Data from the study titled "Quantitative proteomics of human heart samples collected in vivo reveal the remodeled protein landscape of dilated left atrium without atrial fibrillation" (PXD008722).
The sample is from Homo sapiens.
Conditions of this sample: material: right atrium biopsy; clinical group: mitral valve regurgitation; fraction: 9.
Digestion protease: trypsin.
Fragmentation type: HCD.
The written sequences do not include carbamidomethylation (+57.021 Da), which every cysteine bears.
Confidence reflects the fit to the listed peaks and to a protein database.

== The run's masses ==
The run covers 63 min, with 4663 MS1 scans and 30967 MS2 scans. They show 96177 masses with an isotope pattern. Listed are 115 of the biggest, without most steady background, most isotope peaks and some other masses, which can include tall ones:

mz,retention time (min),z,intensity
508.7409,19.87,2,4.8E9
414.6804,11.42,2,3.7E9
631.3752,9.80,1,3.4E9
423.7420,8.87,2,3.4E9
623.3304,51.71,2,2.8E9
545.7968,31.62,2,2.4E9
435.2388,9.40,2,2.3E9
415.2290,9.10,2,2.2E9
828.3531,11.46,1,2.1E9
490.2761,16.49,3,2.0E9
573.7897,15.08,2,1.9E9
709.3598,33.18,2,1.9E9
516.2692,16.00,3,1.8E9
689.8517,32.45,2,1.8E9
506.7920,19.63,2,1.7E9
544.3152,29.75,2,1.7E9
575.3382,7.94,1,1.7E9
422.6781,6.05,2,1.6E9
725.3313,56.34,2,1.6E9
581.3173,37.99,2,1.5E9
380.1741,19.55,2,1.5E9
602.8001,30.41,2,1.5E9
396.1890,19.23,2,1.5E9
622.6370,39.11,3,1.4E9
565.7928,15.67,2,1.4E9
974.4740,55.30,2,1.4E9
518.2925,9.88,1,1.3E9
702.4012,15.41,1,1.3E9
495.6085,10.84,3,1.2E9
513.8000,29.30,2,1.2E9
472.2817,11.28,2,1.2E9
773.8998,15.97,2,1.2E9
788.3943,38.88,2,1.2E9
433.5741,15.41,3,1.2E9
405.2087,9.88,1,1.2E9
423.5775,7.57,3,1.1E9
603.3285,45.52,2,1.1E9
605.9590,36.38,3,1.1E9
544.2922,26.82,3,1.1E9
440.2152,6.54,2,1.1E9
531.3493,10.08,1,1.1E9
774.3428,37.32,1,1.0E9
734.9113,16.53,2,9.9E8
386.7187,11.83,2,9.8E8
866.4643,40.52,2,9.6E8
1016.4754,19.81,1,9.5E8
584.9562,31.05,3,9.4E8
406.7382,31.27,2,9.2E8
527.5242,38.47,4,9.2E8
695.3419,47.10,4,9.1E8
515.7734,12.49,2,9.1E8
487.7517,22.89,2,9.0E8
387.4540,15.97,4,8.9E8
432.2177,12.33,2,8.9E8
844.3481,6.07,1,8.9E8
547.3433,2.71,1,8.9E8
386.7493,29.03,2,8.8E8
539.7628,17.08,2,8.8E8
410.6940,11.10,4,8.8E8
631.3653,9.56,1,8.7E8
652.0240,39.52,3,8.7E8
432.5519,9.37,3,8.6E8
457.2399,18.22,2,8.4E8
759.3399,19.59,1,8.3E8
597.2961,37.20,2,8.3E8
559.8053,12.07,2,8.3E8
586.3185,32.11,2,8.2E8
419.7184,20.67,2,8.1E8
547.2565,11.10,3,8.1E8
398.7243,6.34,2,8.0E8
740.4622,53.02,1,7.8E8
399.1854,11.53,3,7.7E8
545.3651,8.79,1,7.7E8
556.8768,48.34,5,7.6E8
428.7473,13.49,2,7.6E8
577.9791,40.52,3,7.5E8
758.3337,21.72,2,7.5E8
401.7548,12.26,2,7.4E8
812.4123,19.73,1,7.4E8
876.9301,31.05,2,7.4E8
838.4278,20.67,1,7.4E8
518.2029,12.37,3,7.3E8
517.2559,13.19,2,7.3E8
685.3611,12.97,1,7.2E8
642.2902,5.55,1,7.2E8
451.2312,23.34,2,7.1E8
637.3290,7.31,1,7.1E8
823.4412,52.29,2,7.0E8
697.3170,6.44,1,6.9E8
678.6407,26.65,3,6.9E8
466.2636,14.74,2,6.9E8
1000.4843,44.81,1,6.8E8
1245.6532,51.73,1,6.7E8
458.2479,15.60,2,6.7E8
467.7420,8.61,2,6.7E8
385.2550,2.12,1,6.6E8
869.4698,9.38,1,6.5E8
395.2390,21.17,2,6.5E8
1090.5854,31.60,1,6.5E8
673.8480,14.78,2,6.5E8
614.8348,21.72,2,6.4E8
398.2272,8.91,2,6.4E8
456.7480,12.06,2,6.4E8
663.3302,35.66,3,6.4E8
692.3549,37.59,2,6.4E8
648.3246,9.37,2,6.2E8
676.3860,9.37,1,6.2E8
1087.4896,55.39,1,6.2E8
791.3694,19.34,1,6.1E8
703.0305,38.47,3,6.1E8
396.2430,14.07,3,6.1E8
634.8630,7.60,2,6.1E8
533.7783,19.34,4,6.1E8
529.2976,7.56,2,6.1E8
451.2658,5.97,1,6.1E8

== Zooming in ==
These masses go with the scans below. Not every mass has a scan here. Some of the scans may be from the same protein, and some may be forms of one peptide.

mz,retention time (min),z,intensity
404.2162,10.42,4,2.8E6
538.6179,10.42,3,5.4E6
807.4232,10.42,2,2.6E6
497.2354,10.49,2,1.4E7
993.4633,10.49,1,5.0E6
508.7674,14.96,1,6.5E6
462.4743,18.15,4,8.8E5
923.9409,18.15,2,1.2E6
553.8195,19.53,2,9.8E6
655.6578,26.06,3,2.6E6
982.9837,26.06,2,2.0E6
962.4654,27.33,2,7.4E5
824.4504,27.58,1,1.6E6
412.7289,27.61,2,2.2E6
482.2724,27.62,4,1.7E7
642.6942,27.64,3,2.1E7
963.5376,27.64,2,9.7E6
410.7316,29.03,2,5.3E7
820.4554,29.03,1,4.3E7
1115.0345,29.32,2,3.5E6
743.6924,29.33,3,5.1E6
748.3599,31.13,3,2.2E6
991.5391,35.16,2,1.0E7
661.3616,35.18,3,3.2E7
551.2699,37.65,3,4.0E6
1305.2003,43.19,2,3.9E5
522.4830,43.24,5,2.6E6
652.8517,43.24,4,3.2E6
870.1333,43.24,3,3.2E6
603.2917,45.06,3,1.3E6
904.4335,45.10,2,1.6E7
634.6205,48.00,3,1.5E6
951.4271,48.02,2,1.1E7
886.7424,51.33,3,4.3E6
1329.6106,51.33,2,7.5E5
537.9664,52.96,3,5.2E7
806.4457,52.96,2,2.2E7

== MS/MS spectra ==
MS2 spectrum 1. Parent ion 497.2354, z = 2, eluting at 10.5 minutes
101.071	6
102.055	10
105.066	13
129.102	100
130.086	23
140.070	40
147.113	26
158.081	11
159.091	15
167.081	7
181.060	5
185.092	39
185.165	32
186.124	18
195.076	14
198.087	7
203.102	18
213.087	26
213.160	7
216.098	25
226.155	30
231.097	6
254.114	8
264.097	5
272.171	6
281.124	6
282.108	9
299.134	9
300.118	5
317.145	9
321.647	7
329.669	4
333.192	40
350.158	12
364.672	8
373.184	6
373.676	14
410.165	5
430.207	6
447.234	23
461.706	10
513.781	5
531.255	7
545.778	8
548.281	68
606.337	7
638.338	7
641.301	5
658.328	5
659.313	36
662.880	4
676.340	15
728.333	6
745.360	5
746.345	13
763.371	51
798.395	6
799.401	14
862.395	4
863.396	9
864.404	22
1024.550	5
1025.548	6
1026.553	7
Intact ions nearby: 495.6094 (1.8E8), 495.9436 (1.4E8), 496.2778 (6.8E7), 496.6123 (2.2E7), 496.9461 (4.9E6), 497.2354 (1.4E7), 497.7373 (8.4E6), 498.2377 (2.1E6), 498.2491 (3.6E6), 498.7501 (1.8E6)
Ion assignments: 147.113 y1 +K | 333.192 y2 +W | 447.234 y3 +N | 548.281 y4 +T | 676.340 y5 +Q | 763.371 y6 +S | 231.097 b2 +ET | 129.102 y1-H2O | 130.086 y1-NH3 | 430.207 y3-NH3 | 531.255 y4-NH3 | 658.328 y5-H2O | 659.313 y5-NH3 | 329.669 y5-H2O(2+) | 745.360 y6-H2O | 746.345 y6-NH3 | 373.184 y6-H2O(2+) | 373.676 y6-NH3(2+) | 213.087 b2-H2O | 300.118 b3-H2O | 102.055 a1 | 203.102 a2 | 198.087 SQ-H2O internal | 216.098 SQ internal | 299.134 TSQ-H2O internal | 317.145 TSQ internal | 101.071 imm(Q) | 159.091 imm(W)
ID: ETSQTNWK
Probability: 99%

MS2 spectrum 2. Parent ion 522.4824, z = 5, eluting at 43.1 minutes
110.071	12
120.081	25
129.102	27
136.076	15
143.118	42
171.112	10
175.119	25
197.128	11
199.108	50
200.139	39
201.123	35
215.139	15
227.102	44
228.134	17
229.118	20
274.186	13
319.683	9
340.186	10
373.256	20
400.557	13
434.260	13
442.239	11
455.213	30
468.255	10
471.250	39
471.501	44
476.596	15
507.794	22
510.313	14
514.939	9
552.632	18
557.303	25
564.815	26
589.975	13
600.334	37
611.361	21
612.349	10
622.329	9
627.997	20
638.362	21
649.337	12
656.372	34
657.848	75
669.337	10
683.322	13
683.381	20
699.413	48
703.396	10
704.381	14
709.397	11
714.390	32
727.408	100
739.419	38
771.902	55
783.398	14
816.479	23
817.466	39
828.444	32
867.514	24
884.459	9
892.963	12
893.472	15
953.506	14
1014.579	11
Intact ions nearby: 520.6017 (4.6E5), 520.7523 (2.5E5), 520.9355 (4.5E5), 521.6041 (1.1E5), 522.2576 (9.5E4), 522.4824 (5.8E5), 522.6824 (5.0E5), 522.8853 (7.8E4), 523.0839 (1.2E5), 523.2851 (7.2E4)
Ion assignments: 175.119 y1 +R | 274.186 y2 +V | 373.256 y3 +V | 510.313 y4 +H | 611.361 y5 +T | 739.419 y6 +Q | 867.514 y7 +K | 434.260 y7(2+) | 1014.579 y8 +F | 507.794 y8(2+) | 564.815 y9(2+) +N | 600.334 y10(2+) +A | 400.557 y10(3+) | 657.848 y11(2+) +D | 714.390 y12(2+) +I | 476.596 y12(3+) | 771.902 y13(2+) +D | 514.939 y13(3+) | 828.444 y14(2+) +L | 552.632 y14(3+) | 892.963 y15(2+) +E | 627.997 y16(3+) +P | 171.112 b2 +AV | 442.239 b4 +DR | 656.372 b6 +LT | 727.408 b7 +A | 953.506 b9 +PE | 649.337 y11-NH3(2+) | 884.459 y15-NH3(2+) | 638.362 b6-H2O | 319.683 b6-H2O(2+) | 709.397 b7-H2O | 143.118 a2 | 699.413 a7 | 197.128 LT-H2O internal | 199.108 PE-CO internal | 201.123 LD-CO internal | 215.139 LT internal | 227.102 PE internal | 229.118 LD internal | 340.186 PEL internal | 455.213 PELD internal | 683.322 PELDID internal | 110.071 imm(H) | 120.081 imm(F) | 893.472 y15(2+) M+1
ID: AVDRLTAPELDIDANFKQTHVVR
Probability: 99%

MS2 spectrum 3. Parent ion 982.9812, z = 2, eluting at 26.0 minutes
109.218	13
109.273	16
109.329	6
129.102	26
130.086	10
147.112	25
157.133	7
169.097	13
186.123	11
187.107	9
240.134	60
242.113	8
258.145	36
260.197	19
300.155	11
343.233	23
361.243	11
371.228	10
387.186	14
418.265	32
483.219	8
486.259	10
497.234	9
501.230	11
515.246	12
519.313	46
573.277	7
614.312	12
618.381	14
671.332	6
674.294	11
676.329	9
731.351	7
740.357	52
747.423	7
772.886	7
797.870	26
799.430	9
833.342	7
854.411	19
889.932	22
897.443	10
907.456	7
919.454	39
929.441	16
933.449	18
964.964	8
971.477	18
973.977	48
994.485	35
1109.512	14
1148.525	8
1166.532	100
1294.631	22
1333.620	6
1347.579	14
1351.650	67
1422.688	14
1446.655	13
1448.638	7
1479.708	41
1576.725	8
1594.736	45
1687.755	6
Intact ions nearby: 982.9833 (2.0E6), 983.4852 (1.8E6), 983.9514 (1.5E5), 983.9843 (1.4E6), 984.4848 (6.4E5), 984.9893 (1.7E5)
Ion assignments: 147.112 y1 +K | 260.197 y2 +I | 361.243 y3 +T | 418.265 y4 +G | 519.313 y5 +T | 618.381 y6 +V | 747.423 y7 +E | 907.456 y8 +C | 994.485 y9 +S | 1109.512 y10 +D | 1166.532 y11 +G | 1294.631 y12 +K | 1351.650 y13 +G | 676.329 y13(2+) | 1422.688 y14 +A | 1479.708 y15 +G | 740.357 y15(2+) | 1594.736 y16 +N[Deamidated] | 797.870 y16(2+) | 854.411 y17(2+) +I | 889.932 y18(2+) +A | 933.449 y19(2+) +S | 187.107 b2 +VS | 258.145 b3 +A | 371.228 b4 +I | 486.259 b5 +N[Deamidated] | 614.312 b7 +GA | 671.332 b8 +G | 799.430 b9 +K | 971.477 b11 +GD | 1347.579 b14 +SCE | 674.294 b14(2+) | 1446.655 b15 +V | 129.102 y1-H2O | 130.086 y1-NH3 | 343.233 y3-H2O | 1148.525 y11-H2O | 731.351 y15-H2O(2+) | 1576.725 y16-H2O | 169.097 b2-H2O | 240.134 b3-H2O | 1687.755 b18-H2O | 973.977 prec-H2O(2+) | 186.123 GK internal | 300.155 AIN[Deamidated] internal | 387.186 SAIN[Deamidated] internal
ID: VSAIN[Deamidated]GAGKGDSCEVTGTIK
Probability: 99%

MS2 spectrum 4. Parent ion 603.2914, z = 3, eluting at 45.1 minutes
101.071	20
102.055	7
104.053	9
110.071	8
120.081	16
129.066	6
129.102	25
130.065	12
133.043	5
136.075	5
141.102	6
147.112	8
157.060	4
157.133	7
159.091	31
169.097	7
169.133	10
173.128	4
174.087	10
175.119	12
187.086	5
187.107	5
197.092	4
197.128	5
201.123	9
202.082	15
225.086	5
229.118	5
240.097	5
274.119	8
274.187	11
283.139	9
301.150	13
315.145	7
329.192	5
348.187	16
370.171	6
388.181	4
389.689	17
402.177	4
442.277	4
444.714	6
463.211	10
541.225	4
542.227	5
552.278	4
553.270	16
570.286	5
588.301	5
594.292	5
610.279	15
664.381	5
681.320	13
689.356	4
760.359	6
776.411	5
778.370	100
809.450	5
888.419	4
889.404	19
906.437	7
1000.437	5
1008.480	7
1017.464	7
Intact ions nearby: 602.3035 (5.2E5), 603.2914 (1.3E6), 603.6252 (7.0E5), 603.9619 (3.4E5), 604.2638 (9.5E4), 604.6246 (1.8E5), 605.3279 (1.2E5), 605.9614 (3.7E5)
Ion assignments: 147.112 y1 +K | 348.187 y4 +GGS | 463.211 y5 +D | 610.279 y6 +F | 681.320 y7 +A | 778.370 y8 +P | 389.689 y8(2+) | 906.437 y9 +Q | 202.082 b2 +NS | 301.150 b3 +V | 388.181 b4 +S | 588.301 b6 +LS | 129.102 y1-H2O | 760.359 y8-H2O | 888.419 y9-H2O | 889.404 y9-NH3 | 444.714 y9-H2O(2+) | 1017.464 y10-NH3 | 283.139 b3-H2O | 370.171 b4-H2O | 570.286 b6-H2O | 174.087 a2 | 141.102 PA-CO internal | 169.097 PA internal | 173.128 SL-CO internal | 187.107 SV internal | 201.123 SL internal | 274.119 SW internal | 315.145 WQ internal | 402.177 SWQ internal | 101.071 imm(Q) | 120.081 imm(F) | 159.091 imm(W)
ID: NSVSLSWQQPAFDGGSK
Probability: 99%

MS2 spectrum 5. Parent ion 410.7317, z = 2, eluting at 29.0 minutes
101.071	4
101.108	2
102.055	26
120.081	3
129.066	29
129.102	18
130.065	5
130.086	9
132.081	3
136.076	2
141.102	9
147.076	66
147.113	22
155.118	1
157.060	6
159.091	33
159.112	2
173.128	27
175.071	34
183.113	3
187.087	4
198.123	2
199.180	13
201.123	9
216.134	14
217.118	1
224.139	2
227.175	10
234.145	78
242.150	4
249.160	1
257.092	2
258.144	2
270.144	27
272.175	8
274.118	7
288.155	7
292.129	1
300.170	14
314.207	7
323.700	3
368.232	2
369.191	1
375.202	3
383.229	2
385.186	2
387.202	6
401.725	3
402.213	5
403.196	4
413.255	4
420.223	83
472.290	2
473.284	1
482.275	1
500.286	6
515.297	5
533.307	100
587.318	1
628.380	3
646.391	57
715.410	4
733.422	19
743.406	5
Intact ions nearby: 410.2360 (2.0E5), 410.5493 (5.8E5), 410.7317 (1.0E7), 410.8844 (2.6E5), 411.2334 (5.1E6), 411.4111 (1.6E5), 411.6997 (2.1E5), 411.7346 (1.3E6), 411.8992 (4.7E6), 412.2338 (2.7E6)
Ion assignments: 147.113 y1 +K | 234.145 y2 +S | 420.223 y3 +W | 533.307 y4 +L | 646.391 y5 +I | 323.700 y5(2+) | 733.422 y6 +S | 175.071 b2 +SS | 288.155 b3 +I | 587.318 b5 +LW | 129.102 y1-H2O | 130.086 y1-NH3 | 216.134 y2-H2O | 217.118 y2-NH3 | 402.213 y3-H2O | 403.196 y3-NH3 | 515.297 y4-H2O | 628.380 y5-H2O | 715.410 y6-H2O | 157.060 b2-H2O | 270.144 b3-H2O | 383.229 b4-H2O | 147.076 a2 | 401.725 prec-H2O(2+) | 173.128 SI-CO internal | 183.113 SI-H2O internal | 199.180 IL-CO internal | 201.123 SI internal | 227.175 IL internal | 272.175 LW-CO internal | 274.118 WS internal | 300.170 LW internal | 314.207 SIL internal | 369.191 LWS-H2O internal | 387.202 LWS internal | 413.255 ILW internal | 500.286 SILW internal | 101.108 imm(K) | 159.091 imm(W)
ID: SSILWSK
Probability: 99%

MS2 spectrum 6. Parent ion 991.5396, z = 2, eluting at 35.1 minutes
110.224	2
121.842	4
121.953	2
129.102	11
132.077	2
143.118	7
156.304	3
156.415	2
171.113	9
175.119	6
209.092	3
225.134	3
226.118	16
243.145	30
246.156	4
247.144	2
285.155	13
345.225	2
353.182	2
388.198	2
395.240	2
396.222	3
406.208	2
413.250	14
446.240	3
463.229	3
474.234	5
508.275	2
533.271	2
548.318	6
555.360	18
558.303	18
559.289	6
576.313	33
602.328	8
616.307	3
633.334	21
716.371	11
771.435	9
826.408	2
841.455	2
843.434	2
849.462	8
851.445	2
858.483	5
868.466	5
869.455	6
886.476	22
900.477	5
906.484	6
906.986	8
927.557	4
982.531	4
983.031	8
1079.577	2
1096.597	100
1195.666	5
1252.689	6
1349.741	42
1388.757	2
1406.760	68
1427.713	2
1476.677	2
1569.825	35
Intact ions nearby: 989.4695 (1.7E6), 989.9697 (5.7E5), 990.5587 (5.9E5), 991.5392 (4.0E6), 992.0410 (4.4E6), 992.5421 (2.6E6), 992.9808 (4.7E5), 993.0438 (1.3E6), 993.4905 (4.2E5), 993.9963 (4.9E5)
Ion assignments: 175.119 y1 +R | 246.156 y2 +A | 345.225 y3 +V | 555.360 y5 +PI | 771.435 y7 +SE | 900.477 y8 +E | 1096.597 y10 +PV | 1195.666 y11 +V | 1252.689 y12 +G | 1349.741 y13 +P | 1406.760 y14 +G | 1569.825 y15 +Y | 849.462 y16(2+) +K | 906.484 y17(2+) +N | 171.113 b2 +AV | 285.155 b3 +N | 413.250 b4 +K | 576.313 b5 +Y | 633.334 b6 +G | 886.476 b9 +PGV | 1427.713 b14 | 1079.577 y10-NH3 | 1388.757 y14-H2O | 395.240 b4-H2O | 396.222 b4-NH3 | 558.303 b5-H2O | 559.289 b5-NH3 | 616.307 b6-NH3 | 868.466 b9-H2O | 869.455 b9-NH3 | 143.118 a2 | 548.318 a5 | 858.483 a9 | 982.531 prec-H2O(2+) | 983.031 prec-NH3(2+) | 243.145 NK internal | 406.208 NKY internal | 446.240 KYGP internal | 463.229 NKYG internal | 906.986 y17(2+) M+1
ID: AVNKYGPGVPVESEPIVAR
Probability: 99%

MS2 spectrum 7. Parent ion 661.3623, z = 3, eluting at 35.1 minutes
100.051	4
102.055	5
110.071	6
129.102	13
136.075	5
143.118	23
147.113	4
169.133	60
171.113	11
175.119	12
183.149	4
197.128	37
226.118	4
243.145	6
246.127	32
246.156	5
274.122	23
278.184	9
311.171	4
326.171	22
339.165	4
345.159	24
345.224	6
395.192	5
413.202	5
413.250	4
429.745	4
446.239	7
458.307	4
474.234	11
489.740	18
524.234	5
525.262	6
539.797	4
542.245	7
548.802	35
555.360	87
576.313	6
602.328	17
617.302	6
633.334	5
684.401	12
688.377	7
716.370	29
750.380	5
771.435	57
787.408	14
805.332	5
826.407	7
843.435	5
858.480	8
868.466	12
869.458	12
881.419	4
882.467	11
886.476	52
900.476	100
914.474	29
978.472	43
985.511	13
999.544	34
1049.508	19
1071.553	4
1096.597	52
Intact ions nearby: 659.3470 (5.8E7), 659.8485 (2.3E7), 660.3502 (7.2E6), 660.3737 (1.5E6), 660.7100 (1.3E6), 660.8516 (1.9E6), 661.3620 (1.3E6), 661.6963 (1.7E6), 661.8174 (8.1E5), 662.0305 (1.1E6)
Same neutral mass as scan 6, in a different charge state and at about the same time. Shared peaks include that scan's b9, y1, y2, y3, y5, y7, y8 and y10.
Ion assignments: 175.119 y1 +R | 246.156 y2 +A | 345.224 y3 +V | 458.307 y4 +I | 555.360 y5 +P | 278.184 y5(2+) | 684.401 y6 +E | 771.435 y7 +S | 900.476 y8 +E | 999.544 y9 +V | 1096.597 y10 +P | 548.802 y10(2+) | 171.113 b2 +AV | 413.250 b4 +NK | 576.313 b5 +Y | 633.334 b6 +G | 787.408 b8 +PG | 886.476 b9 +V | 882.467 y8-H2O | 539.797 y10-H2O(2+) | 868.466 b9-H2O | 869.458 b9-NH3 | 143.118 a2 | 858.480 a9 | 169.133 VP-CO internal | 197.128 VP internal | 243.145 NK internal | 311.171 GPGV internal | 326.171 PVE internal | 413.202 PVES internal | 446.239 KYGP internal | 542.245 PVESE internal | 102.055 imm(E) | 136.075 imm(Y)
ID: AVNKYGPGVPVESEPIVAR
Probability: 99%
Apparently also in the isolation window: CLAPMM[Oxidation]SEVIR (2+), giving 274.122 b2 | 345.159 b3 | 750.380 y6 | 881.419 y7 | 978.472 y8 | 1049.508 y9

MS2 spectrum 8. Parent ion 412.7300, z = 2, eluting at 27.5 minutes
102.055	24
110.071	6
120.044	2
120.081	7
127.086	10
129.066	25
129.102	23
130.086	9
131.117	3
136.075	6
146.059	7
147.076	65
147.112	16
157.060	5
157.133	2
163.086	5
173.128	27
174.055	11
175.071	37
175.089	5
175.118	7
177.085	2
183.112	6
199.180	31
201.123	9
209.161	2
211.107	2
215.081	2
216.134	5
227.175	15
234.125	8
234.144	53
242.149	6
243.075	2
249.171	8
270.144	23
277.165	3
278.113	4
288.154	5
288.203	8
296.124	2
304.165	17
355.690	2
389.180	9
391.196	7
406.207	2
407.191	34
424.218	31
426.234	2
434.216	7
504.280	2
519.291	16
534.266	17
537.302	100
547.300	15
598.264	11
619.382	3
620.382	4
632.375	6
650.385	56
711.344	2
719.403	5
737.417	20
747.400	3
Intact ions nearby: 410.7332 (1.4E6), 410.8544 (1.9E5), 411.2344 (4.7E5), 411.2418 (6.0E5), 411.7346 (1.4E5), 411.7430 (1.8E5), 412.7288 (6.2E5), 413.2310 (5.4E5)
Relative to scan 5, this peptide measures about 4.00 Da heavier. Shared peaks include scan 5's b2, b3, y1 and y2. Moved by the same mass: that scan's y3 to 424.218, y4 to 537.302, y5 to 650.385, y6 to 737.417.
Ion assignments: 147.112 y1 +K | 234.144 y2 +S | 424.218 y3 +W[Trp->Kynurenin] | 537.302 y4 +L | 650.385 y5 +I | 737.417 y6 +S | 175.071 b2 +SS | 288.154 b3 +I | 129.102 y1-H2O | 130.086 y1-NH3 | 216.134 y2-H2O | 406.207 y3-H2O | 407.191 y3-NH3 | 519.291 y4-H2O | 632.375 y5-H2O | 719.403 y6-H2O | 157.060 b2-H2O | 270.144 b3-H2O | 147.076 a2 | 173.128 SI-CO internal | 183.112 SI-H2O internal | 199.180 IL-CO internal | 201.123 SI internal | 227.175 IL internal | 278.113 W[Trp->Kynurenin]S internal | 304.165 LW[Trp->Kynurenin] internal | 391.196 LW[Trp->Kynurenin]S internal | 504.280 SILW[Trp->Kynurenin] internal
ID: SSILW[Trp->Kynurenin]SK
Probability: 90%

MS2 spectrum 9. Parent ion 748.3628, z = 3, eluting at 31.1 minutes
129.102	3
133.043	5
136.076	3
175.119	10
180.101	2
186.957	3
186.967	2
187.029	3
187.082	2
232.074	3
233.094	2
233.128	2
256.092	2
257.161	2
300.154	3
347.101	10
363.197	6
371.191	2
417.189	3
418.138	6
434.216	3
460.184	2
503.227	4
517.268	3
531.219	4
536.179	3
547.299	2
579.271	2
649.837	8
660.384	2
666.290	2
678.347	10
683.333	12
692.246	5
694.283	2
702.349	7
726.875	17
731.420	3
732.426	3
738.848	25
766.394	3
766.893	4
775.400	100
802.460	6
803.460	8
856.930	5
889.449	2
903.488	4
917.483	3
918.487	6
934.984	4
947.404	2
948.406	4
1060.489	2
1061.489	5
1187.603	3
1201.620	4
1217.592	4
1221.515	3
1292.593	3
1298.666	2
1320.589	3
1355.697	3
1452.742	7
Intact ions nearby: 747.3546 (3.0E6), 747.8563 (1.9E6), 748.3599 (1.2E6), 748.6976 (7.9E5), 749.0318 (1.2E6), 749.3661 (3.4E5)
Ion assignments: 175.119 y1 +R | 363.197 y3 +TS | 579.271 y5 +TD | 903.488 y8 +PKV | 1201.620 y11 +PSN | 1298.666 y12 +P | 649.837 y12(2+) | 1355.697 y13 +G | 1452.742 y14 +P | 726.875 y14(2+) | 775.400 y15(2+) +P | 856.930 y16(2+) +Y | 232.074 b2 +AC | 347.101 b3 +D | 418.138 b4 +A | 531.219 b5 +L | 694.283 b6 +Y | 766.394 y15-H2O(2+) | 766.893 y15-NH3(2+) | 503.227 a5 | 666.290 a6 | 300.154 DAL internal | 460.184 CDAL internal | 133.043 imm(C(cam)) | 136.076 imm(Y)
ID: ACDALYPPGPPSNPKVTDTSR
Probability: 99%
Apparently also in the isolation window: EMCRDAALLCVR (2+), giving 434.216 y3 | 547.299 y4 | 660.384 y5 | 692.246 b5 | 731.420 y6 | 802.460 y7 | 917.483 y8 | 947.404 b8 | 1060.489 b9

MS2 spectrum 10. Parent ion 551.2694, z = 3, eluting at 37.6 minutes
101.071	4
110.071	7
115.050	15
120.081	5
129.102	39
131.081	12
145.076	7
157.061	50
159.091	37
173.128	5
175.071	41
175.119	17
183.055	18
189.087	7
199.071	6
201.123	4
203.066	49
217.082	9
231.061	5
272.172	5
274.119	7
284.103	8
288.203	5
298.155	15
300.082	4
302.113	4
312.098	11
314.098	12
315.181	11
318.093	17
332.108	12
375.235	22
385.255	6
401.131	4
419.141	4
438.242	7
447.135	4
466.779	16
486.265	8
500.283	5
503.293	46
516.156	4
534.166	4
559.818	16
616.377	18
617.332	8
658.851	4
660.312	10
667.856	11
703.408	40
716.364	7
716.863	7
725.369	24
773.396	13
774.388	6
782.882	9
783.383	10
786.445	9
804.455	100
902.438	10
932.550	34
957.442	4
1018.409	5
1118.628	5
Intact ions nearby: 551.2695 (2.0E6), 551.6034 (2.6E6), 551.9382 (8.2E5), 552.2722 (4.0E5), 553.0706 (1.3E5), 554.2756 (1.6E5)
Ion assignments: 175.119 y1 +R | 288.203 y2 +L | 375.235 y3 +S | 503.293 y4 +Q | 616.377 y5 +I | 703.408 y6 +S | 804.455 y7 +T | 932.550 y8 +K | 466.779 y8(2+) | 1118.628 y9 +W | 559.818 y9(2+) | 617.332 y10(2+) +D | 667.856 y11(2+) +T | 725.369 y12(2+) +D | 782.882 y13(2+) +D | 203.066 b2 +SD | 318.093 b3 +D | 419.141 b4 +T | 534.166 b5 +D | 486.265 y4-NH3 | 786.445 y7-H2O | 658.851 y11-H2O(2+) | 716.364 y12-H2O(2+) | 716.863 y12-NH3(2+) | 300.082 b3-H2O | 401.131 b4-H2O | 516.156 b5-H2O | 1018.409 b9-H2O | 175.071 a2 | 173.128 SI-CO internal | 189.087 TS internal | 199.071 DT-H2O internal | 201.123 SI internal | 217.082 DT internal | 231.061 DD internal | 274.119 DW-CO internal | 302.113 DW internal | 314.098 DDT-H2O internal | 315.181 WK internal | 332.108 DDT internal | 447.135 DDTD internal | 101.071 imm(Q) | 159.091 imm(W) | 783.383 y13(2+) M+1
ID: SDDTDWKTSIQSLR
Probability: 99%

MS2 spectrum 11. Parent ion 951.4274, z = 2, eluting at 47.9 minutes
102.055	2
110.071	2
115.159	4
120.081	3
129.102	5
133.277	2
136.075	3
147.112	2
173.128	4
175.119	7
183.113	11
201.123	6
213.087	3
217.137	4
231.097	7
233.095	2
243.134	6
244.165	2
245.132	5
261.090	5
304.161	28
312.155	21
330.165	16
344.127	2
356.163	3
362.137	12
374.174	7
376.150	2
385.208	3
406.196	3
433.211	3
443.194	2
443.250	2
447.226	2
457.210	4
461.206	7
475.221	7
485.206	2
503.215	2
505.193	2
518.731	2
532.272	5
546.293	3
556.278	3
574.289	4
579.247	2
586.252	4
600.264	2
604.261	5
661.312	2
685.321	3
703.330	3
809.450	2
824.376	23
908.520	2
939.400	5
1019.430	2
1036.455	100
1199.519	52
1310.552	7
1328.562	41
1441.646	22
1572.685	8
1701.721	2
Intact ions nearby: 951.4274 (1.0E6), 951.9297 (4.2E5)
Ion assignments: 175.119 y1 +R | 304.161 y2 +E | 532.272 y4 +LD | 661.312 y5 +E | 824.376 y6 +Y | 939.400 y7 +D | 1036.455 y8 +P | 518.731 y8(2+) | 1199.519 y9 +Y | 600.264 y9(2+) | 1328.562 y10 +E | 1441.646 y11 +L | 1572.685 y12 +M | 1701.721 y13 +E | 201.123 b2 +VT | 330.165 b3 +E | 461.206 b4 +M | 574.289 b5 +L | 703.330 b6 +E | 1019.430 y8-NH3 | 1310.552 y10-H2O | 183.113 b2-H2O | 312.155 b3-H2O | 443.194 b4-H2O | 556.278 b5-H2O | 685.321 b6-H2O | 173.128 a2 | 433.211 a4 | 546.293 a5 | 213.087 PD internal | 217.137 ML-CO internal | 231.097 TE internal | 233.095 EM-CO internal | 243.134 LE internal | 245.132 ML internal | 261.090 EM internal | 344.127 TEM-H2O internal | 356.163 EML-H2O internal | 362.137 TEM internal | 374.174 EML internal | 376.150 YPD internal | 406.196 LEY internal | 475.221 TEML internal | 503.215 EMLE internal | 505.193 EYPD internal | 102.055 imm(E) | 136.075 imm(Y)
ID: VTEMLEYPDYELDER
Probability: 99%

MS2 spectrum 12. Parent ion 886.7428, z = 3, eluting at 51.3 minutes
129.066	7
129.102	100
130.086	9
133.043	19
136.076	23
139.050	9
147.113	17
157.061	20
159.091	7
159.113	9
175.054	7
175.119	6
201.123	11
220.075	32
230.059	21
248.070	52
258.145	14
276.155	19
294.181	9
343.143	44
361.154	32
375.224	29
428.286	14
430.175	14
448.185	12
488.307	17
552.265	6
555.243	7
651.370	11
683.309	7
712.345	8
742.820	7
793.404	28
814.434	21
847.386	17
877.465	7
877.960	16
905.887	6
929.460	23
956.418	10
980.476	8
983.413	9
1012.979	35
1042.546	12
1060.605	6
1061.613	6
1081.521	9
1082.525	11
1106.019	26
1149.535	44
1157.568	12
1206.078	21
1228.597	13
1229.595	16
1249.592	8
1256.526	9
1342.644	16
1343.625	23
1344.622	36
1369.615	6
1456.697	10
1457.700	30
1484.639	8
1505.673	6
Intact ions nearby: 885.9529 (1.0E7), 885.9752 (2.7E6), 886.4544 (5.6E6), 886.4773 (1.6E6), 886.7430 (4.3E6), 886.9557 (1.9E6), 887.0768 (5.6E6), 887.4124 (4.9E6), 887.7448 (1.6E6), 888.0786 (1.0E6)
Ion assignments: 147.113 y1 +K | 276.155 y2 +E | 375.224 y3 +V | 488.307 y4 +I | 651.370 y5 +Y | 814.434 y6 +Y | 929.460 y7 +D | 1042.546 y8 +I | 1157.568 y9 +D | 1228.597 y10 +A | 1342.644 y12 +GG | 1012.979 y18(2+) | 1106.019 y19(2+) +W | 1149.535 y20(2+) +S | 1206.078 y21(2+) +L | 1249.592 y22(2+) +S | 248.070 b2 +CS | 361.154 b3 +L | 448.185 b4 +S | 847.386 b7 +WGR | 129.102 y1-H2O | 130.086 y1-NH3 | 258.145 y2-H2O | 230.059 b2-H2O | 343.143 b3-H2O | 430.175 b4-H2O | 742.820 b14-NH3(2+) | 133.043 a1 | 220.075 a2 | 129.066 GA internal | 201.123 SL internal | 555.243 IDYY internal | 136.076 imm(Y) | 159.091 imm(W) | 1229.595 y10 M+1
ID: CSLSWGRPQEDGGADIDYYIVEK
Probability: 99%

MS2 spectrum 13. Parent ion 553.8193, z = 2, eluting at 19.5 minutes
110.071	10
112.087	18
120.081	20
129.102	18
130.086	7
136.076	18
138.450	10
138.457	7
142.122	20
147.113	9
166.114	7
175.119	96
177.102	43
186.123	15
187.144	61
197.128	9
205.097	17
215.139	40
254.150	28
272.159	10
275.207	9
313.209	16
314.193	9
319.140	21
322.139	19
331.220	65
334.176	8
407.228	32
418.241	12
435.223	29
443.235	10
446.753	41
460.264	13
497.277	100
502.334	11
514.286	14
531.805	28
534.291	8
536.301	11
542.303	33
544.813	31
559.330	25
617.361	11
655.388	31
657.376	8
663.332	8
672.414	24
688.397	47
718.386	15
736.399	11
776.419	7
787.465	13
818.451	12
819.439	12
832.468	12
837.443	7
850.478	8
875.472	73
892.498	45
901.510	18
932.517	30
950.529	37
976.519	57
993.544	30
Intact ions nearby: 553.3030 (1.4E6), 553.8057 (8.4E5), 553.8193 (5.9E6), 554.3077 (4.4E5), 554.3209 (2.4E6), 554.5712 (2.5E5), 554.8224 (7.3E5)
Ion assignments: 175.119 y1 +R | 331.220 y2 +R | 460.264 y3 +E | 559.330 y4 +V | 672.414 y5 +I | 418.241 y6(2+) +Y | 892.498 y7 +G | 446.753 y7(2+) | 993.544 y8 +T | 497.277 y8(2+) | 215.139 b2 +IT | 272.159 b3 +G | 435.223 b4 +Y | 776.419 b7 +IVE | 932.517 b8 +R | 313.209 y2-H2O | 314.193 y2-NH3 | 443.235 y3-NH3 | 542.303 y4-NH3 | 655.388 y5-NH3 | 818.451 y6-NH3 | 875.472 y7-NH3 | 976.519 y8-NH3 | 197.128 b2-H2O | 254.150 b3-H2O | 187.144 a2 | 407.228 a4 | 544.813 prec-H2O(2+) | 322.139 TGY internal | 334.176 GYI internal | 112.087 imm(R-NH3) | 136.076 imm(Y)
ID: ITGYIVERR
Probability: 99%

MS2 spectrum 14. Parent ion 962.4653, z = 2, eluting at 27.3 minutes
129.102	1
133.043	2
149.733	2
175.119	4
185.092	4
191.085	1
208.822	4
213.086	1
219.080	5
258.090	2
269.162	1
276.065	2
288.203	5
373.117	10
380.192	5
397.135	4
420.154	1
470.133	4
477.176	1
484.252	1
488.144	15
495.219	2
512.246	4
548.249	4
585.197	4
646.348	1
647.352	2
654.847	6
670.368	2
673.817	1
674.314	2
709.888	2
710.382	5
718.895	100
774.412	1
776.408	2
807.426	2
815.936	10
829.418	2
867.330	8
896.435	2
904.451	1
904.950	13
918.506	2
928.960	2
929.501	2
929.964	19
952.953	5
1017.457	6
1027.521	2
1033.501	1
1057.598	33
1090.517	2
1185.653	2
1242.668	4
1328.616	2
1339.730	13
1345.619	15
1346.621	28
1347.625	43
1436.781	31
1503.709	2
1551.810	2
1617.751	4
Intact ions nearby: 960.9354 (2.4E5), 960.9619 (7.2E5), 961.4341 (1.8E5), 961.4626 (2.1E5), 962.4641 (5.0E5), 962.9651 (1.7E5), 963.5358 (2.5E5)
Ion assignments: 1057.598 y9 | 1185.653 y10 +Q | 1242.668 y11 +G | 1339.730 y12 +P | 670.368 y12(2+) | 1436.781 y13 +P | 718.895 y13(2+) | 1551.810 y14 +D | 776.408 y14(2+) | 904.950 y16(2+) +PC | 213.086 b2 +DP | 373.117 b3 +C | 488.144 b4 +D | 585.197 b5 +P | 867.330 b8 +PGQ | 129.102 y1-H2O | 709.888 y13-H2O(2+) | 710.382 y13-NH3(2+) | 896.435 y16-NH3(2+) | 470.133 b4-H2O | 185.092 a2 | 258.090 PC internal | 276.065 CD internal | 380.192 PPGQ internal | 133.043 imm(C(cam))
ID: DPCDPPGQPEVTNITRK
Probability: 99%

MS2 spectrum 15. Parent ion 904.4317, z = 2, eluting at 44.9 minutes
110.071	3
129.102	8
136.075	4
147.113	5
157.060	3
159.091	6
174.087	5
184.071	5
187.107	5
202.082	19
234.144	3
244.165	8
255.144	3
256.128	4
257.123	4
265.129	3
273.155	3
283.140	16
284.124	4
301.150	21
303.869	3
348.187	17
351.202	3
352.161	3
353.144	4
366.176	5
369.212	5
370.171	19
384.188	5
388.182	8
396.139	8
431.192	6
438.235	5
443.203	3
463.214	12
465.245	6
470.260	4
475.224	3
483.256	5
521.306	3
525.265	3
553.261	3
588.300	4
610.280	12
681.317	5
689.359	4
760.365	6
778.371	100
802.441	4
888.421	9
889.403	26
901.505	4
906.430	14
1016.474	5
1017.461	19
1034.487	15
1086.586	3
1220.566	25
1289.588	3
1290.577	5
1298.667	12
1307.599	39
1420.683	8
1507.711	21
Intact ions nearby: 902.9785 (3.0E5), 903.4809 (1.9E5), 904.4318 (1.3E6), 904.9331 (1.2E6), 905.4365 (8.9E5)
Same neutral mass as scan 4, in a different charge state and at about the same time. Recurring here: that scan's b6, y1, y4, y5, y6, y7, y8 and y9.
Ion assignments: 147.113 y1 +K | 234.144 y2 +S | 348.187 y4 +GG | 463.214 y5 +D | 610.280 y6 +F | 681.317 y7 +A | 778.371 y8 +P | 906.430 y9 +Q | 1034.487 y10 +Q | 1220.566 y11 +W | 1307.599 y12 +S | 1420.683 y13 +L | 1507.711 y14 +S | 202.082 b2 +NS | 301.150 b3 +V | 388.182 b4 +S | 588.300 b6 +LS | 129.102 y1-H2O | 760.365 y8-H2O | 888.421 y9-H2O | 889.403 y9-NH3 | 1016.474 y10-H2O | 1017.461 y10-NH3 | 1289.588 y12-H2O | 1290.577 y12-NH3 | 184.071 b2-H2O | 283.140 b3-H2O | 284.124 b3-NH3 | 370.171 b4-H2O | 483.256 b5-H2O | 174.087 a2 | 273.155 a3 | 187.107 SV internal | 257.123 QQ internal | 431.192 PAFD internal | 443.203 WQQ internal | 159.091 imm(W)
ID: NSVSLSWQQPAFDGGSK
Probability: 99%

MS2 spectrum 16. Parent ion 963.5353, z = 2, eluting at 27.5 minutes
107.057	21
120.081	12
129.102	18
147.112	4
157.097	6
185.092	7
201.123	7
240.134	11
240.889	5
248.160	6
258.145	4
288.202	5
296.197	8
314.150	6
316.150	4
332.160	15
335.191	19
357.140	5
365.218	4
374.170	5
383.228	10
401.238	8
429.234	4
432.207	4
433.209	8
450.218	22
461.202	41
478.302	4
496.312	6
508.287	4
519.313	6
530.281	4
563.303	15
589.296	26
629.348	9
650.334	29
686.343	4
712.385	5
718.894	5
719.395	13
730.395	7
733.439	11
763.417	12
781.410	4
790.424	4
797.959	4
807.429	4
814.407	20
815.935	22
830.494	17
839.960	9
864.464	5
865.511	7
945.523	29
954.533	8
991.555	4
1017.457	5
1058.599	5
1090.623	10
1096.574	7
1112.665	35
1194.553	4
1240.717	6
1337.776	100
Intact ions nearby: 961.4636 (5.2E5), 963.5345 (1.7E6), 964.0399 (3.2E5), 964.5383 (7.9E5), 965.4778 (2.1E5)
Ion assignments: 147.112 y1 +K | 248.160 y2 +T | 519.313 y5 +TAV | 733.439 y7 +TI | 830.494 y8 +P | 1112.665 y11 +PGK | 1240.717 y13 +GA | 1337.776 y14 +P | 797.959 y16(2+) +EK | 185.092 b2 +SP | 332.160 b3 +F | 461.202 b4 +E | 589.296 b5 +K | 686.343 b6 +P | 814.407 b8 +GA | 1096.574 b11 +PGK | 790.424 b16(2+) | 839.960 b17(2+) +V | 129.102 y1-H2O | 401.238 y4-NH3 | 314.150 b3-H2O | 157.097 a2 | 433.209 a4 | 954.533 prec-H2O(2+) | 201.123 VT internal | 240.134 EK-H2O internal | 258.145 EK internal | 374.170 PFE internal | 508.287 PGAPGK internal | 120.081 imm(F)
ID: SPFEKPGAPGKPTITAVTK
Probability: 99%

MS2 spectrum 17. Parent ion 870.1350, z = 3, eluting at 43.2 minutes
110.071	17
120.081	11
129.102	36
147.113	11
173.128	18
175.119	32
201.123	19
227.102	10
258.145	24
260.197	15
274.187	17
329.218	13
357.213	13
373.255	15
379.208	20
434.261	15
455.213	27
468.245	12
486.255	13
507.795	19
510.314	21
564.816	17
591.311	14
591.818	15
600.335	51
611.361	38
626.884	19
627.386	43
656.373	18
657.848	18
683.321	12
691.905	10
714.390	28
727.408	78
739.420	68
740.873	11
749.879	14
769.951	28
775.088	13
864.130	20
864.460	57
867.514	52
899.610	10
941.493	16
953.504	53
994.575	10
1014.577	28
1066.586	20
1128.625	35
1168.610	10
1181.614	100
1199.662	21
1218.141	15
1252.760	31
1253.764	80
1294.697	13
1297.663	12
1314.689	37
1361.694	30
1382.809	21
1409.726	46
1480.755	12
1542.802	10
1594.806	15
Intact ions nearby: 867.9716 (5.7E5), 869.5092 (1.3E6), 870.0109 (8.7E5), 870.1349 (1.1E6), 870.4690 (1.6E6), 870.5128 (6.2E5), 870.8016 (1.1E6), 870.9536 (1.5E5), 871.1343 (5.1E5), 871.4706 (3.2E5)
The same neutral mass as scan 2, at another charge and at about the same time. Shared peaks include scan 2's y7, y7(2+), y8, y8(2+), y9(2+), y10(2+), y11(2+) and y12(2+).
Ion assignments: 175.119 y1 +R | 274.187 y2 +V | 373.255 y3 +V | 510.314 y4 +H | 611.361 y5 +T | 739.420 y6 +Q | 867.514 y7 +K | 434.261 y7(2+) | 1014.577 y8 +F | 507.795 y8(2+) | 1128.625 y9 +N | 564.816 y9(2+) | 1199.662 y10 +A | 600.335 y10(2+) | 1314.689 y11 +D | 657.848 y11(2+) | 714.390 y12(2+) +I | 1542.802 y13 +D | 941.493 y16(2+) +PEL | 775.088 y20(3+) | 656.373 b6 | 727.408 b7 +A | 953.504 b9 +PE | 1066.586 b10 +L | 1181.614 b11 +D | 591.311 b11(2+) | 1294.697 b12 +I | 1409.726 b13 +D | 1480.755 b14 +A | 1594.806 b15 +N | 591.818 y10-NH3(2+) | 1297.663 y11-NH3 | 258.145 a3 | 864.130 prec-H2O(3+) | 864.460 prec-NH3(3+) | 227.102 PE internal | 455.213 PELD internal | 683.321 PELDID internal | 110.071 imm(H) | 120.081 imm(F)
ID: AVDRLTAPELDIDANFKQTHVVR
Probability: 99%

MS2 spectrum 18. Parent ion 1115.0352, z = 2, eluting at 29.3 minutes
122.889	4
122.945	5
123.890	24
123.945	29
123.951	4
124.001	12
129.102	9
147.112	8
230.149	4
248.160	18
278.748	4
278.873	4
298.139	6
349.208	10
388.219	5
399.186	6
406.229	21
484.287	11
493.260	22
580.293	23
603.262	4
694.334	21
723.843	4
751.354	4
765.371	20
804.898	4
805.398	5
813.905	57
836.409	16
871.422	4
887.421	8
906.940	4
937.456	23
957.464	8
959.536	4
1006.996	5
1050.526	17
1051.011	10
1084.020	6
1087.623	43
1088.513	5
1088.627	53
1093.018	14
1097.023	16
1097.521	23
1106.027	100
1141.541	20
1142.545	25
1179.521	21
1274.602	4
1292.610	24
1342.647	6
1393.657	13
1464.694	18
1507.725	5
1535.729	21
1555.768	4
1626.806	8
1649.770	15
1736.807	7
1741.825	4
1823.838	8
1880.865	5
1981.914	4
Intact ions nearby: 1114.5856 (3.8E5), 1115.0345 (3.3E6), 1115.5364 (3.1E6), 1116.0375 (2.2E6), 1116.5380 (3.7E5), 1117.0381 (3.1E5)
Ion assignments: 147.112 y1 +K | 248.160 y2 +T | 349.208 y3 +T | 406.229 y4 +G | 493.260 y5 +S | 580.293 y6 +S | 694.334 y7 +N | 765.371 y8 +A | 836.409 y9 +A | 937.456 y10 +T | 1342.647 y13 +YEI | 1555.768 y15 +GR | 1626.806 y16 +A | 813.905 y16(2+) | 1741.825 y17 +D | 871.422 y17(2+) | 906.940 y18(2+) +A | 957.464 y19(2+) +T | 1006.996 y20(2+) +V | 603.262 b6 | 887.421 b9 +AGR | 1179.521 b11 +YE | 1292.610 b12 +I | 1393.657 b13 +T | 1464.694 b14 +A | 1535.729 b15 +A | 1649.770 b16 +N | 1736.807 b17 +S | 1823.838 b18 +S | 1880.865 b19 +G | 1981.914 b20 +T | 129.102 y1-H2O | 230.149 y2-H2O | 388.219 y4-H2O | 804.898 y16-H2O(2+) | 805.398 y16-NH3(2+) | 298.139 b3-H2O | 399.186 b4-H2O | 1274.602 b12-H2O | 723.843 b14-H2O(2+) | 1106.027 prec-H2O(2+)
ID: ESVTADAGRYEITAANSSGTTK
Probability: 99%

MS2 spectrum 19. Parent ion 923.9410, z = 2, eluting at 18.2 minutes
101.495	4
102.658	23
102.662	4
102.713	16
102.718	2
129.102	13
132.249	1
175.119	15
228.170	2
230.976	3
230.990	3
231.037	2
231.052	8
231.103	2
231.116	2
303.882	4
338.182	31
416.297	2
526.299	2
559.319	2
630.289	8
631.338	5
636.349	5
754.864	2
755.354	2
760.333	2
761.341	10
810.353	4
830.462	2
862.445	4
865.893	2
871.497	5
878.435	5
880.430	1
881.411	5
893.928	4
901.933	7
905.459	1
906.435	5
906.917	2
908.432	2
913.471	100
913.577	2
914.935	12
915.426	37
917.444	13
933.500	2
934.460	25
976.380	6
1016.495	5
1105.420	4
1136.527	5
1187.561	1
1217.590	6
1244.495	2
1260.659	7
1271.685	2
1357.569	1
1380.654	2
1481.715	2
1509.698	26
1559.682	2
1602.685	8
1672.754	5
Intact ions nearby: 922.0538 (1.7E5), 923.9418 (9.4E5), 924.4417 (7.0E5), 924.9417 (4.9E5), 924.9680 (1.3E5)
Ion assignments: 175.119 y1 +R | 338.182 y2 +Y | 630.289 y4 +YE | 976.380 y7 +GCE | 1105.420 y8 +E | 810.353 y13(2+) | 228.170 b2 +VK | 871.497 b8 | 1217.590 b11 +GCE | 1380.654 b12 +Y | 1509.698 b13 +E | 755.354 b13(2+) | 1672.754 b14 +Y | 1244.495 y9-NH3 | 1357.569 y10-NH3 | 1602.685 y13-NH3 | 865.893 y14-NH3(2+) | 914.935 prec-H2O(2+) | 915.426 prec-NH3(2+)
ID: VKSTGLREGCEYEYR
Probability: 98%

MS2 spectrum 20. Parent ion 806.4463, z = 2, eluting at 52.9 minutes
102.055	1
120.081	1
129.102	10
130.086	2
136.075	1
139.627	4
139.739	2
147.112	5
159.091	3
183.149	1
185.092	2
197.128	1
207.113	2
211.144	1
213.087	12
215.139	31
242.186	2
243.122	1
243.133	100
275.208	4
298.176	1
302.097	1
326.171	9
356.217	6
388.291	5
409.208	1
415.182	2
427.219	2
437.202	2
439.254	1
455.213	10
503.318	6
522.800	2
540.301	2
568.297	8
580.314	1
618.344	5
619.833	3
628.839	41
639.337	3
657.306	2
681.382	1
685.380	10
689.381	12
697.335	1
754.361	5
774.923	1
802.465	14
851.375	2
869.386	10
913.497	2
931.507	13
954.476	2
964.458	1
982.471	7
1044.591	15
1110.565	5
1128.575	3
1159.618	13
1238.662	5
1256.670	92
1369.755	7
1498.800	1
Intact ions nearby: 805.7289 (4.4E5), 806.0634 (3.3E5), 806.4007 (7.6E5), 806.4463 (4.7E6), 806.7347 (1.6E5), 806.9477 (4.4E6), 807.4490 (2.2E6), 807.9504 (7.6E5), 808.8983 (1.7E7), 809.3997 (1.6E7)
Ion assignments: 147.112 y1 +K | 275.208 y2 +K | 388.291 y3 +L | 503.318 y4 +D | 618.344 y5 +D | 689.381 y6 +A | 802.465 y7 +L | 931.507 y8 +E | 1044.591 y9 +L | 522.800 y9(2+) | 1159.618 y10 +D | 580.314 y10(2+) | 1256.670 y11 +P | 628.839 y11(2+) | 1369.755 y12 +I | 685.380 y12(2+) | 1498.800 y13 +E | 243.133 b2 +IE | 356.217 b3 +I | 568.297 b5 +PD | 681.382 b6 +L | 129.102 y1-H2O | 130.086 y1-NH3 | 913.497 y8-H2O | 1238.662 y11-H2O | 619.833 y11-H2O(2+) | 215.139 a2 | 540.301 a5 | 183.149 IP-CO internal | 185.092 PD-CO internal | 211.144 IP internal | 213.087 PD internal | 242.186 LK internal | 302.097 ADD internal | 326.171 IPD internal | 415.182 LADD internal | 439.254 IPDL internal | 455.213 EIPD internal | 639.337 PDLELA internal | 102.055 imm(E)
ID: IEIPDLELADDLKK
Probability: 99%

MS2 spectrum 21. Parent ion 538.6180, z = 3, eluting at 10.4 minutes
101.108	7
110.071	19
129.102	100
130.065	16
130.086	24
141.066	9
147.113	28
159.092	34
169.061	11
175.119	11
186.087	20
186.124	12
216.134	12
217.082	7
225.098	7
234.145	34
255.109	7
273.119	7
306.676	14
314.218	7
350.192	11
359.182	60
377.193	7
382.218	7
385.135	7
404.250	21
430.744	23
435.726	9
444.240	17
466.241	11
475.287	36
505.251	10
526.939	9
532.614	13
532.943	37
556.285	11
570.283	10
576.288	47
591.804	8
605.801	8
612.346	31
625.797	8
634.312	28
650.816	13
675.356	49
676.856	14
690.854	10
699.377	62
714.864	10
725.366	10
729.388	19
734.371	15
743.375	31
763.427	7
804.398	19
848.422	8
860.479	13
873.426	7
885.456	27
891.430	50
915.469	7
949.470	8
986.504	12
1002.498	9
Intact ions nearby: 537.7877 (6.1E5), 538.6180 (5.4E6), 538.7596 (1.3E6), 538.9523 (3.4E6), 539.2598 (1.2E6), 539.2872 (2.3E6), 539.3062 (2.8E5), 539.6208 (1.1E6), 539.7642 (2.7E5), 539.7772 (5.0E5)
Ion assignments: 147.113 y1 +K | 234.145 y2 +S | 404.250 y4 +GI | 475.287 y5 +A | 612.346 y6 +H | 306.676 y6(2+) | 699.377 y7 +S | 350.192 y7(2+) | 885.456 y8 +W | 986.504 y9 +T | 650.816 y12(2+) +GEQ | 714.864 y13(2+) +K | 743.375 y14(2+) +G | 186.124 b2 +KG | 314.218 b3 +K | 729.388 b7 | 915.469 b8 +W | 1002.498 b9 +S | 570.283 b10(2+) +H | 605.801 b11(2+) +A | 634.312 b12(2+) +G | 690.854 b13(2+) +I | 734.371 b14(2+) +S | 129.102 y1-H2O | 130.086 y1-NH3 | 216.134 y2-H2O | 625.797 b12-NH3(2+) | 725.366 b14-H2O(2+) | 101.108 a1 | 532.614 prec-H2O(3+) | 532.943 prec-NH3(3+) | 225.098 SH internal | 110.071 imm(H) | 159.092 imm(W)
ID: KGKGEQTWSHAGISK
Probability: 99%

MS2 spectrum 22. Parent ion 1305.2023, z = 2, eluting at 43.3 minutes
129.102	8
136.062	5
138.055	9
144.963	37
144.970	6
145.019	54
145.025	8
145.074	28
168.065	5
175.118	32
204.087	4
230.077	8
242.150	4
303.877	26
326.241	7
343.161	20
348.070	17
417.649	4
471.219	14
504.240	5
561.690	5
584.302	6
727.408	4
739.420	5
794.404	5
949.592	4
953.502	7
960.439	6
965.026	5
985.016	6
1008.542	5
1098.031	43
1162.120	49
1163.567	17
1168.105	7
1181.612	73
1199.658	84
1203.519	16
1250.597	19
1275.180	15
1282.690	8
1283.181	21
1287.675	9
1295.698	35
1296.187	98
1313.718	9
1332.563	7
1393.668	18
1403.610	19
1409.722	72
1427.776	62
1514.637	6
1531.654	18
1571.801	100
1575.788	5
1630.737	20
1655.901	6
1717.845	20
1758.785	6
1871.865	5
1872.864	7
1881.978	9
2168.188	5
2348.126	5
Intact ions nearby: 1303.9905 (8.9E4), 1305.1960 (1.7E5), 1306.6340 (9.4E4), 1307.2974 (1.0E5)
Ion assignments: 175.118 y1 +R | 739.420 y6 | 1199.658 y10 | 1427.776 y12 +ID | 1881.978 y16 | 1162.120 y20(2+) | 727.408 b7 | 953.502 b9 +PE | 1181.612 b11 +LD | 1409.722 b13 +ID | 1168.105 b21(2+) | 1295.698 prec-H2O(2+) | 1296.187 prec-NH3(2+)
ID: AVDRLTAPELDIDANFKQTHVVR isolated at M+1
Probability: 90%

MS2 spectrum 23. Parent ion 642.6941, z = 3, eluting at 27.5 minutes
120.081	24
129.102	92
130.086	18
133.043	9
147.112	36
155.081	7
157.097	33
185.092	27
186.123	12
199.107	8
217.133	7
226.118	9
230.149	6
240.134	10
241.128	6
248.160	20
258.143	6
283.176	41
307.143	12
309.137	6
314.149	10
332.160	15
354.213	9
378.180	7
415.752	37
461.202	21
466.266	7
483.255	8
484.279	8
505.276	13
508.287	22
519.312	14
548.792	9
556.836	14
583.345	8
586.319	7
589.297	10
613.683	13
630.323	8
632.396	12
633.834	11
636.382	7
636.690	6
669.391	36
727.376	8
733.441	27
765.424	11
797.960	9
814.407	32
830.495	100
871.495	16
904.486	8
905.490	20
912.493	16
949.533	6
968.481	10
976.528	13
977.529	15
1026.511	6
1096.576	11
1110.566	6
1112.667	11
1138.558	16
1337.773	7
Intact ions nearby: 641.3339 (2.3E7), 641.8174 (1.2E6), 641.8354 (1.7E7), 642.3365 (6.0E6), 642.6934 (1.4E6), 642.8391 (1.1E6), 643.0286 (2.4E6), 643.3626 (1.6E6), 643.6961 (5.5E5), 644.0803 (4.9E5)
The same neutral mass as scan 16, at another charge and at about the same time. Recurring here: scan 16's y1, y2, y5, y7, y8, y11, y14 and y16(2+).
Ion assignments: 147.112 y1 +K | 248.160 y2 +T | 519.312 y5 +TAV | 632.396 y6 +I | 733.441 y7 +T | 830.495 y8 +P | 415.752 y8(2+) | 1112.667 y11 +PGK | 556.836 y11(2+) | 1337.773 y14 +PGA | 669.391 y14(2+) | 797.960 y16(2+) +EK | 871.495 y17(2+) +F | 613.683 y18(3+) +P | 185.092 b2 +SP | 332.160 b3 +F | 461.202 b4 +E | 589.297 b5 +K | 814.407 b8 +PGA | 968.481 b10 +PG | 1096.576 b11 +K | 548.792 b11(2+) | 129.102 y1-H2O | 130.086 y1-NH3 | 230.149 y2-H2O | 583.345 y12-H2O(2+) | 314.149 b3-H2O | 157.097 a2 | 636.690 prec-H2O(3+) | 155.081 PG internal | 186.123 GK internal | 199.107 PT internal | 226.118 PGA internal | 240.134 EK-H2O internal | 258.143 EK internal | 283.176 KPG internal | 354.213 KPGA internal | 484.279 PTITA internal | 508.287 PGAPGK internal | 120.081 imm(F)
ID: SPFEKPGAPGKPTITAVTK
Probability: 99%

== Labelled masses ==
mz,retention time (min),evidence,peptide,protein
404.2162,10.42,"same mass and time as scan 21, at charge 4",KGKGEQTWSHAGISK,TTN
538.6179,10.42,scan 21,KGKGEQTWSHAGISK,TTN
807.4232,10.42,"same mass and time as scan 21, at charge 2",KGKGEQTWSHAGISK,TTN
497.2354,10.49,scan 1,ETSQTNWK,TTN
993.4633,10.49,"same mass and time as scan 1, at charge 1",ETSQTNWK,TTN
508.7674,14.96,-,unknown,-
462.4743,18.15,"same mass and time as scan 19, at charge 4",VKSTGLREGCEYEYR,TTN
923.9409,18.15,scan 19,VKSTGLREGCEYEYR,TTN
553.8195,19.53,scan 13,ITGYIVERR,TTN
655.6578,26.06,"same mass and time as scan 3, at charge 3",VSAIN[Deamidated]GAGKGDSCEVTGTIK,TTN
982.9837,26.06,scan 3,VSAIN[Deamidated]GAGKGDSCEVTGTIK,TTN
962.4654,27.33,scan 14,DPCDPPGQPEVTNITRK,TTN
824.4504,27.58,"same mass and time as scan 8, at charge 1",SSILW[Trp->Kynurenin]SK,TTN
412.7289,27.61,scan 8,SSILW[Trp->Kynurenin]SK,TTN
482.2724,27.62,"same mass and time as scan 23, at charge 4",SPFEKPGAPGKPTITAVTK,TTN
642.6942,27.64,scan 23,SPFEKPGAPGKPTITAVTK,TTN
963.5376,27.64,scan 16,SPFEKPGAPGKPTITAVTK,TTN
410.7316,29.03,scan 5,SSILWSK,TTN
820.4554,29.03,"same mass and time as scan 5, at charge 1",SSILWSK,TTN
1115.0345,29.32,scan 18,ESVTADAGRYEITAANSSGTTK,TTN
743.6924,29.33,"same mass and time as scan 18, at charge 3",ESVTADAGRYEITAANSSGTTK,TTN
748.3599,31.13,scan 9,ACDALYPPGPPSNPKVTDTSR,TTN
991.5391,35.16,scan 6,AVNKYGPGVPVESEPIVAR,TTN
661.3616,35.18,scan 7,AVNKYGPGVPVESEPIVAR,TTN
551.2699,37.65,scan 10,SDDTDWKTSIQSLR,TTN
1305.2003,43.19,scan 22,AVDRLTAPELDIDANFKQTHVVR isolated at M+1,TTN
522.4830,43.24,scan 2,AVDRLTAPELDIDANFKQTHVVR,TTN
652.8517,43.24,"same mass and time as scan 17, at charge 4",AVDRLTAPELDIDANFKQTHVVR,TTN
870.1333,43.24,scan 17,AVDRLTAPELDIDANFKQTHVVR,TTN
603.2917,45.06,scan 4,NSVSLSWQQPAFDGGSK,TTN
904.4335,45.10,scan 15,NSVSLSWQQPAFDGGSK,TTN
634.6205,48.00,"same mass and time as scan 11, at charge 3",VTEMLEYPDYELDER,TTN
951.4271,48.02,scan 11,VTEMLEYPDYELDER,TTN
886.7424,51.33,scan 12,CSLSWGRPQEDGGADIDYYIVEK,TTN
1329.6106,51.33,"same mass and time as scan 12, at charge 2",CSLSWGRPQEDGGADIDYYIVEK,TTN
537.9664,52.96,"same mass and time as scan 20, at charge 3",IEIPDLELADDLKK,TTN
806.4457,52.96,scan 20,IEIPDLELADDLKK,TTN

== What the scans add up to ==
- Scans 1, 2, 3, 4, 5, 6, 7, 8, 9, 10, 11, 12, 13, 14, 15, 16, 17, 18, 19, 20, 21, 22 and 23: 17 peptides of Titin (TTN, Q8WZ42). These scans cover residues 25923-25943, 26556-26562, 26610-26626, 26643-26651, 26827-26849, 26969-26983, 27052-27065, 27465-27486, 27709-27725, 28429-28443, 28625-28632, 29255-29297, 30143-30161, 30368-30381, 31054-31068 and 31747-31765 of its 34350 residues.